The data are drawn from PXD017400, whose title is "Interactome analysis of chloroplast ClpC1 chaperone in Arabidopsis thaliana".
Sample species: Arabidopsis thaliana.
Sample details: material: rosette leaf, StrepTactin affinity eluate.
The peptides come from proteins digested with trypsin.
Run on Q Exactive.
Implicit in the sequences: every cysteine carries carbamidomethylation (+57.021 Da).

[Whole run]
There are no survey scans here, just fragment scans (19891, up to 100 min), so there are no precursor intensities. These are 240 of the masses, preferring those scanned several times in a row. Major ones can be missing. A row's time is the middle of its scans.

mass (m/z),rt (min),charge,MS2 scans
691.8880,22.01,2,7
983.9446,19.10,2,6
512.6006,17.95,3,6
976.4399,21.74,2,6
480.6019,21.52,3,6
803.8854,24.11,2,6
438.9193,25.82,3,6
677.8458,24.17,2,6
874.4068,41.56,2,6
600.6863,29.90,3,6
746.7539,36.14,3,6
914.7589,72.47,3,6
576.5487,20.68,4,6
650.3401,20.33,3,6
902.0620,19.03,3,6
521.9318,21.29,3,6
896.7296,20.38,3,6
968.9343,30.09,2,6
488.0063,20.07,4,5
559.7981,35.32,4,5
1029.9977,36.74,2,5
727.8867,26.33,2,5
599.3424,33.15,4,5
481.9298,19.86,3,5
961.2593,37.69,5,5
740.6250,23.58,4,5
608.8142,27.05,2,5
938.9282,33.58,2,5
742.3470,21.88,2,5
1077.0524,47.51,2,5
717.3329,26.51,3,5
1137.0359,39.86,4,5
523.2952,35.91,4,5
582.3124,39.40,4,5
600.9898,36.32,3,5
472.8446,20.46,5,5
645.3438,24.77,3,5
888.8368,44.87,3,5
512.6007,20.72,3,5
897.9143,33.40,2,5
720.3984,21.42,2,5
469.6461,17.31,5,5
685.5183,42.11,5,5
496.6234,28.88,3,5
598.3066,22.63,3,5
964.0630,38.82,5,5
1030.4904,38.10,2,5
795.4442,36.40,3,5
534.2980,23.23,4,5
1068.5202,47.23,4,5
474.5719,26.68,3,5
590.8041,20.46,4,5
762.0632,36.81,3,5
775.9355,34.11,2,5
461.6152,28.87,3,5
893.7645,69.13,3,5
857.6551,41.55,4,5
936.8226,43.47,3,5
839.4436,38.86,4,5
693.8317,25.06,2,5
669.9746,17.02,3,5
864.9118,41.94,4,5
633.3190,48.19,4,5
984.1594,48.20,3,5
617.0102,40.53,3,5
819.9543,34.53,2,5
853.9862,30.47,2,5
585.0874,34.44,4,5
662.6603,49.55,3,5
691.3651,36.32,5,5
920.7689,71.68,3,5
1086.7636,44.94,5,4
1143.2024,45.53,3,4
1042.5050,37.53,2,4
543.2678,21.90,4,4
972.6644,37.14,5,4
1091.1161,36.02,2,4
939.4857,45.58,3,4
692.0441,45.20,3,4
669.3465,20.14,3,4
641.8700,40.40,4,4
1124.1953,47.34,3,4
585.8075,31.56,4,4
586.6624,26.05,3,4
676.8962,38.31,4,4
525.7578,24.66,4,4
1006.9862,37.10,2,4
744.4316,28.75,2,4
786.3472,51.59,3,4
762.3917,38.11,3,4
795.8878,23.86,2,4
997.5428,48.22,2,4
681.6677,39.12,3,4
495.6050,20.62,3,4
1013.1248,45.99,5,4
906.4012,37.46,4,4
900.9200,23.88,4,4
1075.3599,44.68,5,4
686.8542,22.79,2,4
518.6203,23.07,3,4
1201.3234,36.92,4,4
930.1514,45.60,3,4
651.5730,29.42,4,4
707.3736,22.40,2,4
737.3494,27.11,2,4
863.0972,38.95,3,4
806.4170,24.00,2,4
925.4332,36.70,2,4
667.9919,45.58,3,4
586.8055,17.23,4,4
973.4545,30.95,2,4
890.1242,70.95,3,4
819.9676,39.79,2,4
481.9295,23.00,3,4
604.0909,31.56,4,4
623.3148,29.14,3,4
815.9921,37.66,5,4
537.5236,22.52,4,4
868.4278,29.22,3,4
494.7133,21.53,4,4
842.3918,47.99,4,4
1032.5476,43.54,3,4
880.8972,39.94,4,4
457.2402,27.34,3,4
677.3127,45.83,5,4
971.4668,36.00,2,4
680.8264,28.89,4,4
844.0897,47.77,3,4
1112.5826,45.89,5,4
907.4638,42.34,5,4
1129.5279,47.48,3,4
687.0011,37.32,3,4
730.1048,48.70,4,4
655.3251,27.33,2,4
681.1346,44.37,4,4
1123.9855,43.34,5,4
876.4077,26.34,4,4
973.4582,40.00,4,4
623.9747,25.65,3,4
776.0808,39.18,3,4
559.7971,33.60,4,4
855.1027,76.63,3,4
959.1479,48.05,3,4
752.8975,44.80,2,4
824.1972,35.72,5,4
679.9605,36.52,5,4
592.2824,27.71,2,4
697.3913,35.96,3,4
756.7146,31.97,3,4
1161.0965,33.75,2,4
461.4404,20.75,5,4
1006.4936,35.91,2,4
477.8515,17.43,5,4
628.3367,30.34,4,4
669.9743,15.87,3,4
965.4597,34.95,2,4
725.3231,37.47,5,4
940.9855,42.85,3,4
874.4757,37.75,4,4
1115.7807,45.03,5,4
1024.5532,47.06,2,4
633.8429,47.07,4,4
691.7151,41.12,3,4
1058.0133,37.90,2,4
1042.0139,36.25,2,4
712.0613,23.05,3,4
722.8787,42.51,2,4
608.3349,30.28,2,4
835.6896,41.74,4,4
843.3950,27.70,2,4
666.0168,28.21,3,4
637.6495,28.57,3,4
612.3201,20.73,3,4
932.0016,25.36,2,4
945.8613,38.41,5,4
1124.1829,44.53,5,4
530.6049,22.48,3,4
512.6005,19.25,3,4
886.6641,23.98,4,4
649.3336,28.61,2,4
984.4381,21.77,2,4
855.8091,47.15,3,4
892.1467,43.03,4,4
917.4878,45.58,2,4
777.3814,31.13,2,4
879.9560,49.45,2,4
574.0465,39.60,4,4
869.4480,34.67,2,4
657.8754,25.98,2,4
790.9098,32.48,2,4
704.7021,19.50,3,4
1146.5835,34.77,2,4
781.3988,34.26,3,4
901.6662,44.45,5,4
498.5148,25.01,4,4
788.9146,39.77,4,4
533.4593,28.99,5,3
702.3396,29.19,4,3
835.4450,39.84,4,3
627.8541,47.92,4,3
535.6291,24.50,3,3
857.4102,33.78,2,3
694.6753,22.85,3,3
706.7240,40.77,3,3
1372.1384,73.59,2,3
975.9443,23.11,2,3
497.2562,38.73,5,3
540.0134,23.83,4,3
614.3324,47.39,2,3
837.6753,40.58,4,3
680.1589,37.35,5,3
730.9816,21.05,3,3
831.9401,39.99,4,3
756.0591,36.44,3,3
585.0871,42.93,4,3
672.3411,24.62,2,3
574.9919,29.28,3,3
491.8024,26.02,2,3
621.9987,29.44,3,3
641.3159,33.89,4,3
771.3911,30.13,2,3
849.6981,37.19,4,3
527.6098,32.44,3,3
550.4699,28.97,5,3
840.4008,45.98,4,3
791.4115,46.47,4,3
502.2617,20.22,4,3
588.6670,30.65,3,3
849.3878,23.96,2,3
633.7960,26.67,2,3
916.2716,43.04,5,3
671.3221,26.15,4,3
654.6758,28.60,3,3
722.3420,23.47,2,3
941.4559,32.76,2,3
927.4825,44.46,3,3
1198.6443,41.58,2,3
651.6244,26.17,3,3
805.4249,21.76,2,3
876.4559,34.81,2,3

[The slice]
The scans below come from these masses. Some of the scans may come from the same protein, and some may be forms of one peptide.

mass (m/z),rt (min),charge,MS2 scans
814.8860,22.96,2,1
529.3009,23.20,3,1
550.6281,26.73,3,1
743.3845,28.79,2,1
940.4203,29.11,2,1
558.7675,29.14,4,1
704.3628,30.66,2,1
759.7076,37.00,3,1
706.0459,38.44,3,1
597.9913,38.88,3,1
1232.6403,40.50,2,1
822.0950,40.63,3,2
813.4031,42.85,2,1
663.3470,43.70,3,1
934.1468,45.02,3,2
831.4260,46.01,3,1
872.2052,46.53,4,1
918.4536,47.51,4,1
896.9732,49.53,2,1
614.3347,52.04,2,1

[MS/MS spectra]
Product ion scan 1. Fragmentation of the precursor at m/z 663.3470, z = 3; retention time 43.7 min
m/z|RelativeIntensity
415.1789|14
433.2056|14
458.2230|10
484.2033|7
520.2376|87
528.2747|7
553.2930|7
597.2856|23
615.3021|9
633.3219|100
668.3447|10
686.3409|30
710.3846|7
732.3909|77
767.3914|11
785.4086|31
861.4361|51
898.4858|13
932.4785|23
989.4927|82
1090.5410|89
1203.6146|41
Assigned peaks: y3 +EER = 433.2056, y4 +S = 520.2376, y5 +I = 633.3219, y6 +V = 732.3909, y7 +E = 861.4361, y8 +A = 932.4785, y9 +G = 989.4927, y10 +T = 1090.5410, y11 +L = 1203.6146, b6 = 615.3021, b7 +A = 686.3409, b8 +V = 785.4086, b9 +L = 898.4858, y8-NH3++ = 458.2230, b5-H2O = 484.2033, b6-H2O = 597.2856, b8-H2O = 767.3914
Matches: {"ASLDDLAVLTGAEVISEER": "99%"}

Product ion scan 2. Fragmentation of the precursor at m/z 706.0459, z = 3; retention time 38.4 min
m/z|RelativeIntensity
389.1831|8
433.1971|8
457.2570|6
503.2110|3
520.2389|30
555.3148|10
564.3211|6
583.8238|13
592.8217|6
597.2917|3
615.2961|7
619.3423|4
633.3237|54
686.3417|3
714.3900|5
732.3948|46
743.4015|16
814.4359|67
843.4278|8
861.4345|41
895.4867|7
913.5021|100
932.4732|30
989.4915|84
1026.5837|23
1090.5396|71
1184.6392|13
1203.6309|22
Against scan 1, this peptide measures about 128.10 Da heavier. The peaks in common include scan 1's y4, y5, y6, y7, y8, y9, y10 and y11. Moved by the same mass: that scan's b6 to 743.4015 (b7 here), b7 to 814.4359 (b8 here), b8 to 913.5021 (b9 here), b9 to 1026.5837 (b10 here).
Assigned peaks: y3 +EER = 433.1971, y4 +S = 520.2389, y5 +I = 633.3237, y6 +V = 732.3948, y7 +E = 861.4345, y8 +A = 932.4732, y9 +G = 989.4915, y10 +T = 1090.5396, y11 +L = 1203.6309, b7 = 743.4015, b8 +A = 814.4359, b9 +V = 913.5021, b9++ = 457.2570, b10 +L = 1026.5837, b11++ +T = 564.3211, b12 +G = 1184.6392, b12++ = 592.8217, y4-NH3 = 503.2110, y6-H2O = 714.3900, y7-H2O = 843.4278, b9-H2O = 895.4867, b11-H2O++ = 555.3148, b12-H2O++ = 583.8238, b13-H2O++ = 619.3423
Matches: {"KASLDDLAVLTGAEVISEER": "99%"}

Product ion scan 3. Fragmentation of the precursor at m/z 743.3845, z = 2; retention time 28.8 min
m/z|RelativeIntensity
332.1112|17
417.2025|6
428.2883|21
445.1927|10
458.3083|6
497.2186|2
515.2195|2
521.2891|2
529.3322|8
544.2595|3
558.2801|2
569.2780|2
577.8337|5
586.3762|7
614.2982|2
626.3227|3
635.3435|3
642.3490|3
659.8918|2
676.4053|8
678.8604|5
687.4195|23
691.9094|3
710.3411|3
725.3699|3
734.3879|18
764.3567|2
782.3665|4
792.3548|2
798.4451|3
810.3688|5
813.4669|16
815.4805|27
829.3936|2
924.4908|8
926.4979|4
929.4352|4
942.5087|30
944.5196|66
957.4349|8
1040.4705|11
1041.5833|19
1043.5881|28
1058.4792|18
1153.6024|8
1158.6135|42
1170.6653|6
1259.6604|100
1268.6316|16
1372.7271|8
Assigned peaks: y4 = 428.2883, y5 +T = 529.3322, y6 +F = 676.4053, y7 +H = 813.4669, y8 +E = 942.5087, y9 +V = 1041.5833, y9++ = 521.2891, y10++ +L = 577.8337, y11++ +D = 635.3435, y12++ +S = 678.8604, b3 +ESD = 332.1112, b4 +L = 445.1927, b5 +V = 544.2595, b7 +EH = 810.3688, b8 +F = 957.4349, b9 +T = 1058.4792, b11 +PL = 1268.6316, y8-H2O = 924.4908, b7-H2O = 792.3548, b9-H2O = 1040.4705, a4 = 417.2025, a7 = 782.3665, a8 = 929.4352, precursor-H2O++ = 734.3879
Matches: {"ESDLVEHFTPLAK": "99%"}

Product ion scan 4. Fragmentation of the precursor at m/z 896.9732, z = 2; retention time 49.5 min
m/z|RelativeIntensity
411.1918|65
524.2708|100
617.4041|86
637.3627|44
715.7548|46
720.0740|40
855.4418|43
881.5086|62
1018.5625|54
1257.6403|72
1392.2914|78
Assigned peaks: y5 = 617.4041, y7 +TY = 881.5086, y10 +DNF = 1257.6403
Matches: {"FGLFADNFTYPFLLK": "60%", "something unlisted": "40%"}

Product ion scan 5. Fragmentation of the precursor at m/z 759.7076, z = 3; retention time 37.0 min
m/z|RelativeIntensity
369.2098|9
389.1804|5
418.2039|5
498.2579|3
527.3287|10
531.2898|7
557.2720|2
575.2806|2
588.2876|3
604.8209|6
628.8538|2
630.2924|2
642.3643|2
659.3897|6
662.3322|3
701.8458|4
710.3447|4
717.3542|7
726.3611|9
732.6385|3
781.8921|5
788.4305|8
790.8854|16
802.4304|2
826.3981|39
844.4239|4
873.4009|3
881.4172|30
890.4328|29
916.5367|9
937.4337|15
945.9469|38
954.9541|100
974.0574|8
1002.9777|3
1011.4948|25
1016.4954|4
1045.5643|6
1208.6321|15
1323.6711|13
Assigned peaks: y3 +NER = 418.2039, y4 +L = 531.2898, y5 +K = 659.3897, y6 +E = 788.4305, y8 +EK = 1045.5643, y9 +Y = 1208.6321, y9++ = 604.8209, y10 +D = 1323.6711, y10++ = 662.3322, y11++ +Q = 726.3611, y12++ +E = 790.8854, y14++ +QA = 890.4328, y15++ +E = 954.9541, y16++ +I = 1011.4948, b3 +(fo)-NLI = 369.2098, b4 +E = 498.2579, b7 +QAE = 826.3981, y5-NH3 = 642.3643, y11-H2O++ = 717.3542, y14-H2O++ = 881.4172, y15-H2O++ = 945.9469, y16-NH3++ = 1002.9777, b8-NH3 = 937.4337
Matches: {"(fo)-NLIEQAEQDYEKEKLNER": "85%", "something unlisted": "15%"}

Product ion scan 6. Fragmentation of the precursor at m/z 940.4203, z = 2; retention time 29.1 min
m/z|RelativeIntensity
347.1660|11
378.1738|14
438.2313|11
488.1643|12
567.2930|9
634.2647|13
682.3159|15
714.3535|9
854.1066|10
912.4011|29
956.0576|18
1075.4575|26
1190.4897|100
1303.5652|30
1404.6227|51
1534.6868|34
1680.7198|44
Assigned peaks: y3 +YQK = 438.2313, y5 +DE = 682.3159, y7 +TE = 912.4011, y8 +Y = 1075.4575, y9 +D = 1190.4897, y10 +I = 1303.5652, y11 +T = 1404.6227, y13 +FE = 1680.7198, b3 +AQF = 347.1660
Matches: {"AQFETIDYTEDEYQK": "99%"}

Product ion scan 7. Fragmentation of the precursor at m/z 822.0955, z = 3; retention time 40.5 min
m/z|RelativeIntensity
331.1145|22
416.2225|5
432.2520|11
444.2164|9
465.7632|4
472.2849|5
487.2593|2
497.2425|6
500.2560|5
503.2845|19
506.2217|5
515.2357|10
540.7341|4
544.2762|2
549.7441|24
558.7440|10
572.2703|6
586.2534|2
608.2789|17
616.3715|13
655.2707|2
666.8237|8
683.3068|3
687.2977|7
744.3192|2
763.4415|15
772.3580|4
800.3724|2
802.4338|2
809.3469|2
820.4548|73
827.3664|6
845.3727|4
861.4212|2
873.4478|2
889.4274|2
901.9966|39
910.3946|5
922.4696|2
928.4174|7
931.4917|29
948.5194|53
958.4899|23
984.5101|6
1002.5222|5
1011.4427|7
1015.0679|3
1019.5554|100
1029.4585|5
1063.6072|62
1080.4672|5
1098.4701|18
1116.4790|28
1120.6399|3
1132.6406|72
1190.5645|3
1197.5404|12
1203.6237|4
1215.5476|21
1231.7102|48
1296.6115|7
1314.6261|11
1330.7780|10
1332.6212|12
Assigned peaks: y4 = 432.2520, y5 +A = 503.2845, y6 +I = 616.3715, y7 +F = 763.4415, y8 +G = 820.4548, y9 +Q = 948.5194, y10 +A = 1019.5554, y11 +L = 1132.6406, y12 +V = 1231.7102, y13 +V = 1330.7780, b6 = 572.2703, b7 +D = 687.2977, b8 +G = 744.3192, b9 +T = 845.3727, y9-NH3 = 931.4917, y10-NH3 = 1002.5222, b5-H2O = 497.2425, b11-H2O = 1029.4585, b12-H2O = 1116.4790, b13-H2O = 1215.5476, b14-H2O = 1314.6261, a6 = 544.2762
Matches: {"TNDLAGDGTTTSVVLAQGFIAEGVK": "99%"}

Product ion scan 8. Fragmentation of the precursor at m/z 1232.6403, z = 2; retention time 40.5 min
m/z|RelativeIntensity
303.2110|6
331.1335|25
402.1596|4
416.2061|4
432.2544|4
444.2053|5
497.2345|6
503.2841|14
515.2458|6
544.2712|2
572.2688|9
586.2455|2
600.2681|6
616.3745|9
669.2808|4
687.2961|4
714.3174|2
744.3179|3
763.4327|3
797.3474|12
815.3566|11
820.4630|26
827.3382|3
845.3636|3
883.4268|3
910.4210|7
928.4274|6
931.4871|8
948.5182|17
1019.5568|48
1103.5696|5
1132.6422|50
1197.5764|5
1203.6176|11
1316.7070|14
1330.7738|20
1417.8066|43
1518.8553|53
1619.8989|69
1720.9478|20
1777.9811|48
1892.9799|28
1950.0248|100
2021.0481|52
The same neutral mass as scan 7, at another charge and at about the same time. The peaks in common include that scan's y5, y6, y7, y8, y9, y10, y11 and y13.
Assigned peaks: y5 = 503.2841, y6 +I = 616.3745, y7 +F = 763.4327, y8 +G = 820.4630, y9 +Q = 948.5182, y10 +A = 1019.5568, y11 +L = 1132.6422, y13 +VV = 1330.7738, y14 +S = 1417.8066, y15 +T = 1518.8553, y16 +T = 1619.8989, y17 +T = 1720.9478, y18 +G = 1777.9811, y19 +D = 1892.9799, y20 +G = 1950.0248, y21 +A = 2021.0481, b4 = 444.2053, b5 +A = 515.2458, b6 +G = 572.2688, b7 +D = 687.2961, b8 +G = 744.3179, b9 +T = 845.3636, y9-NH3 = 931.4871, b5-H2O = 497.2345, b7-H2O = 669.2808, a6 = 544.2712
Matches: {"TNDLAGDGTTTSVVLAQGFIAEGVK": "99%"}

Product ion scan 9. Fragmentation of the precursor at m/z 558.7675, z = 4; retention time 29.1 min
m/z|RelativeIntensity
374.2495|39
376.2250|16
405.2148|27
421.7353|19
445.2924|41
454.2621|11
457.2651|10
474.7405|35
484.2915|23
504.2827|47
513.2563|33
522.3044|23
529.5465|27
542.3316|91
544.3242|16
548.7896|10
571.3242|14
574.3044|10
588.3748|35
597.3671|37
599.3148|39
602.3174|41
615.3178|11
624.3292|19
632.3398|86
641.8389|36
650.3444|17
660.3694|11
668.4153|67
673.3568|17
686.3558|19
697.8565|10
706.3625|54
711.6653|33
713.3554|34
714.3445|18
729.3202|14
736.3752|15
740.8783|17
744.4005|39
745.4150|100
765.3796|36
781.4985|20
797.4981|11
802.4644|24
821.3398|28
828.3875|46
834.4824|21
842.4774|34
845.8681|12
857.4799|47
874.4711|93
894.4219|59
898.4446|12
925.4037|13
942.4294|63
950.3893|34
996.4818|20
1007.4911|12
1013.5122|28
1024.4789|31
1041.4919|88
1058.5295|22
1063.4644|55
Assigned peaks: -
Matches: unassigned

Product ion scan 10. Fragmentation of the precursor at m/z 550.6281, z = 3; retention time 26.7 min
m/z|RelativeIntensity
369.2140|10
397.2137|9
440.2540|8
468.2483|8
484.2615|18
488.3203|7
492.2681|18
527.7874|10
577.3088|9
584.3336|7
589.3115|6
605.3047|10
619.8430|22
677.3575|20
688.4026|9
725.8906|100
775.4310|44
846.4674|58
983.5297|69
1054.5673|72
Assigned peaks: y4 = 488.3203, y6 +AE = 688.4026, y7 +S = 775.4310, y8 +A = 846.4674, y9 +H = 983.5297, y9++ = 492.2681, y10 +A = 1054.5673, y10++ = 527.7874, y11++ +I = 584.3336, y12++ +A = 619.8430, y13++ +D = 677.3575, y14++ +P = 725.8906, y14+++ = 484.2615, internal-PDAIA = 468.2483, internal-PDAIAH = 605.3047
Matches: {"AQPDAIAHASAEIISR": "99%"}

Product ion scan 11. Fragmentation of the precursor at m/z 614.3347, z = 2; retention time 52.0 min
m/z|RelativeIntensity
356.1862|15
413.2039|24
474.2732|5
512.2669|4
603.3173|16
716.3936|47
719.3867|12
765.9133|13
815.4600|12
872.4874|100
Assigned peaks: y4 = 474.2732, y5 +E = 603.3173, y6 +L = 716.3936, y7 +V = 815.4600, y8 +G = 872.4874, b3 +(fo)-DLV = 356.1862, b4 +G = 413.2039, b5 +V = 512.2669
Matches: {"(fo)-DLVGVLEDAIR": "90%"}

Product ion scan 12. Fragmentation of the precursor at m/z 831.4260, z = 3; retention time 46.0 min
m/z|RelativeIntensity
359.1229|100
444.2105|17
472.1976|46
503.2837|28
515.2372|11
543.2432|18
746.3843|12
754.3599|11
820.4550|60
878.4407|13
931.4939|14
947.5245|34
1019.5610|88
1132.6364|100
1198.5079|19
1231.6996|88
Assigned peaks: y5 = 503.2837, y8 +GFI = 820.4550, y10 +AQ = 1019.5610, y11 +L = 1132.6364, y12 +V = 1231.6996, b3 +(fo)-TND = 359.1229, b4 +L = 472.1976, b5 +A = 543.2432, y9-NH3 = 931.4939, a4 = 444.2105
Matches: {"(fo)-TNDLAGDGTTTSVVLAQGFIAEGVK": "35%", "something unlisted": "65%"}

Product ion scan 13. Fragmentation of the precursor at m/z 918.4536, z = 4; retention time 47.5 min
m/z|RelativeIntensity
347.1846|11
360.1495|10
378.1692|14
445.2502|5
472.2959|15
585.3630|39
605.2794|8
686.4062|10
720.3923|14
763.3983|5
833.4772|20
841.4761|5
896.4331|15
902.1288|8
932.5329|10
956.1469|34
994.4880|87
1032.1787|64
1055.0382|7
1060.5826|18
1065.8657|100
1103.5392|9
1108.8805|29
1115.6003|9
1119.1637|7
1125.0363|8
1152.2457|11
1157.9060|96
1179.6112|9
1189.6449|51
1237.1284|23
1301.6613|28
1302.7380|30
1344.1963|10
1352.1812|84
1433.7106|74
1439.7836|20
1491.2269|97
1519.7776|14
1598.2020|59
Assigned peaks: y5 = 585.3630, y6 +T = 686.4062, y7 +F = 833.4772, y8 +V = 932.5329, y9 +Q = 1060.5826, y10 +E = 1189.6449, y11 +I = 1302.7380, y12 +H = 1439.7836, y12++ = 720.3923, y19++ = 1179.6112, y20++ +D = 1237.1284, y21++ +E = 1301.6613, y22++ +T = 1352.1812, y23++ +Y = 1433.7106, y23+++ = 956.1469, y24++ +D = 1491.2269, y24+++ = 994.4880, y25+++ +I = 1032.1787, y26+++ +T = 1065.8657, y27+++ +E = 1108.8805, y28+++ +F = 1157.9060, internal-FET = 378.1692
Matches: {"AQFETIDYTEDEYQKELQHIEQVFTPLVEK": "99%"}

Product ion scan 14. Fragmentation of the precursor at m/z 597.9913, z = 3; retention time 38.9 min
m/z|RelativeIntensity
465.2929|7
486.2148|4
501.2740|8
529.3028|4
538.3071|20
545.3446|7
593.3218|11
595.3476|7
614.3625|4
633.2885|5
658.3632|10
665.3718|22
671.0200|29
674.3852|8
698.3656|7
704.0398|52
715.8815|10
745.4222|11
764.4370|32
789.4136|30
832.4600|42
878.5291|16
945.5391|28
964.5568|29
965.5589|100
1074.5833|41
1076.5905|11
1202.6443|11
Assigned peaks: y4 = 545.3446, y5 +E = 674.3852, y6 +A = 745.4222, y7 +S = 832.4600, y8 +I = 945.5391, y9 +E = 1074.5833, y10 +Q = 1202.6443, y11++ +L = 658.3632, y12++ +D = 715.8815, y13++ +F = 789.4136
Matches: {"TLFDLQEISAEIREK": "99%"}

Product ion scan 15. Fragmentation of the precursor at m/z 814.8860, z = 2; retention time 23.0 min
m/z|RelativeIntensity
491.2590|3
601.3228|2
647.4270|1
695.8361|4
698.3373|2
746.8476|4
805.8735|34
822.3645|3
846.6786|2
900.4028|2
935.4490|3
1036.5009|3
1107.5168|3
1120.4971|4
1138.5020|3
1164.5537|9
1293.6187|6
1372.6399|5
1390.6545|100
Assigned peaks: y4 = 491.2590, y7 +ESD = 822.3645, y8 +L = 935.4490, y9 +T = 1036.5009, y10 +A = 1107.5168, y11 +G = 1164.5537, y12 +E = 1293.6187, y13 +P = 1390.6545, y13++ = 695.8361, b11 = 1138.5020, y13-H2O = 1372.6399, b11-H2O = 1120.4971, precursor-H2O++ = 805.8735
Matches: {"HTPEGATLESDWSAK": "99%"}

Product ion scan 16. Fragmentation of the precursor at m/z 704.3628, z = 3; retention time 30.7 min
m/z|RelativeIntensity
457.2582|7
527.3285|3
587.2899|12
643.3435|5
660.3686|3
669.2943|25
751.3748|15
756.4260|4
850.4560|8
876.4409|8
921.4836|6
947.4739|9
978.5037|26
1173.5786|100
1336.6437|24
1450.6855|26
Assigned peaks: y5 = 660.3686, y7 +SE = 876.4409, y8 +A = 947.4739, y10 +PE = 1173.5786, y10++ = 587.2899, y11 +Y = 1336.6437, y12 +N = 1450.6855, y5-NH3 = 643.3435, b8-NH3 = 921.4836
Matches: {"IISAYLNYPEASEEDLKR": "90%"}

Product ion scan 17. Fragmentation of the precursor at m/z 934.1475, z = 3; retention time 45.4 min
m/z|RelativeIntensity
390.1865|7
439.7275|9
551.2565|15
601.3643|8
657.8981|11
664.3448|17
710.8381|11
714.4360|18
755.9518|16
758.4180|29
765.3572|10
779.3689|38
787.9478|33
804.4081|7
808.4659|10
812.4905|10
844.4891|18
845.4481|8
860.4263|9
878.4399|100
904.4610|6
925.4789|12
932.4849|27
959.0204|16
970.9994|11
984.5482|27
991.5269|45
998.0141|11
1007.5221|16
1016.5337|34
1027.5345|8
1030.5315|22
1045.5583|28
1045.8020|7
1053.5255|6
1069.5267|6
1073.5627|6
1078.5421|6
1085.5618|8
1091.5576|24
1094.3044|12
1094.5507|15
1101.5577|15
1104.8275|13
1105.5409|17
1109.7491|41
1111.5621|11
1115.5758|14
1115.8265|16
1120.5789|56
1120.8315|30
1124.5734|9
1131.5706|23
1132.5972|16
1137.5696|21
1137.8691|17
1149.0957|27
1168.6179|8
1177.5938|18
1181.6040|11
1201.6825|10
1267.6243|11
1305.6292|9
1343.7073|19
Assigned peaks: -
Matches: unidentified

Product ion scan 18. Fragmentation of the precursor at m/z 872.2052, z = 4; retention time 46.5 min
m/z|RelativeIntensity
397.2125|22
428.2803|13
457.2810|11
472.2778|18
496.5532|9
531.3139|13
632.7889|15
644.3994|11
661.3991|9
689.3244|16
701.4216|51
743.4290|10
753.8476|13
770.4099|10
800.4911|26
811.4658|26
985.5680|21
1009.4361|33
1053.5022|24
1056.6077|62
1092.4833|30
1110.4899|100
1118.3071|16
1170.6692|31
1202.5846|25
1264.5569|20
Assigned peaks: y5 = 531.3139, y6 +L = 644.3994, y7 +G = 701.4216, y8 +V = 800.4911, y10 +NA = 985.5680, y11 +A = 1056.6077, y17++ = 811.4658, b9 = 1009.4361, b10 +T = 1110.4899, b12 +PG = 1264.5569, b12++ = 632.7889, b13++ +I = 689.3244, b14++ +E = 753.8476, b10-H2O = 1092.4833
Matches: {"TPGHPENFETPGIEVTTGPLGQGIANAVGLALAEK": "90%"}

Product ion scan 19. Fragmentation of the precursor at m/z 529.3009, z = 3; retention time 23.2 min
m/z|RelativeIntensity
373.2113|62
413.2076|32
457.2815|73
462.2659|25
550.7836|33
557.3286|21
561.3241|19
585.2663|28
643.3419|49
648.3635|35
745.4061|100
Assigned peaks: y5 = 561.3241, y6 +S = 648.3635, y7 +P = 745.4061, y7++ = 373.2113, b5 = 557.3286
Matches: {"TKDLVLGNPSVSVEK": "90%"}

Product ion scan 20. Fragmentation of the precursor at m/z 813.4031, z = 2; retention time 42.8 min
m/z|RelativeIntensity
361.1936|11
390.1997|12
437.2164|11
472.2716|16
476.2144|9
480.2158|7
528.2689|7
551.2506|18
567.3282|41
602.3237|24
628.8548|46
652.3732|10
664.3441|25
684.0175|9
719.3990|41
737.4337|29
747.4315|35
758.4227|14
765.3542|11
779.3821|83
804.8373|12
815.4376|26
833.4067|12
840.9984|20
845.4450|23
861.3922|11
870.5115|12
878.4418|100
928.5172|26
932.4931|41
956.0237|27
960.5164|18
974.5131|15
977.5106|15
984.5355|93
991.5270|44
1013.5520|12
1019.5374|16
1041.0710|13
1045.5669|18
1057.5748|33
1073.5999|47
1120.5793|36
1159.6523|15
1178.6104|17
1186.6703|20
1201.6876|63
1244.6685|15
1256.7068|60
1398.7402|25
Assigned peaks: -
Matches: unassigned

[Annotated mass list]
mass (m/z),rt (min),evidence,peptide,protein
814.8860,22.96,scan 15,HTPEGATLESDWSAK,TKL-1
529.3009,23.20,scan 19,TKDLVLGNPSVSVEK,PTAC2
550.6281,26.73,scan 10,AQPDAIAHASAEIISR,At3g49140
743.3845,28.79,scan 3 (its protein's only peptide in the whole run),ESDLVEHFTPLAK,PP2AA3 (rests on one peptide)
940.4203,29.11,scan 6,AQFETIDYTEDEYQK,ISPG
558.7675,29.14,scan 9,unknown,-
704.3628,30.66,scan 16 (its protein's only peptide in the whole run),IISAYLNYPEASEEDLKR,carnosine N-methyltransferase (A0A7G2EGS3) (rests on one peptide)
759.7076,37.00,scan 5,(fo)-NLIEQAEQDYEKEKLNER,CPN60B2 (or a close relative)
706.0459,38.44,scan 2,KASLDDLAVLTGAEVISEER,At3g13860
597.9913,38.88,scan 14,TLFDLQEISAEIREK,ISPG
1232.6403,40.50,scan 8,TNDLAGDGTTTSVVLAQGFIAEGVK,CPN60B2 (or a close relative)
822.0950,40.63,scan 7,TNDLAGDGTTTSVVLAQGFIAEGVK,CPN60B2 (or a close relative)
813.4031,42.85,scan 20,unknown,-
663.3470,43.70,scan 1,ASLDDLAVLTGAEVISEER,At3g13860
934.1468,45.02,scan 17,unknown,-
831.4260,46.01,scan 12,(fo)-TNDLAGDGTTTSVVLAQGFIAEGVK (only a guess),"CPN60B2 (or a close relative), if the peptide is right"
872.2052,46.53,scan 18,TPGHPENFETPGIEVTTGPLGQGIANAVGLALAEK,TKL-1
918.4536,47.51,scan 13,AQFETIDYTEDEYQKELQHIEQVFTPLVEK,ISPG
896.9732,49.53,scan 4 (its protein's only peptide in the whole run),FGLFADNFTYPFLLK (uncertain),"PCMP-E27, if the peptide is right (rests on one peptide)"
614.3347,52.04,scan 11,(fo)-DLVGVLEDAIR,CPN60B2 (or a close relative)

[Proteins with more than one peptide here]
- Scans 1 and 2: 2 peptides of Chaperonin CPN60-like 2, mitochondrial (At3g13860, Q93ZM7). These scans cover residues 316-335 of its 572 residues.
- Scans 5, 7, 8 and 11: 3 peptides of Chaperonin 60 subunit beta 2, chloroplastic (CPN60B2, Q9LJE4). These scans cover residues 132-156, 282-292 and 401-418 of its 596 residues. Each could also come from a close relative. Scan 12 may belong here too.
- Scans 6, 13 and 14: 3 peptides of 4-hydroxy-3-methylbut-2-en-1-yl diphosphate synthase (ferredoxin), chloroplastic (ISPG, F4K0E8). These scans cover residues 196-225 and 650-664 of its 741 residues.
- Scans 15 and 18: 2 peptides of Transketolase-1, chloroplastic (TKL-1, Q8RWV0). These scans cover residues 175-209 and 376-390 of its 741 residues.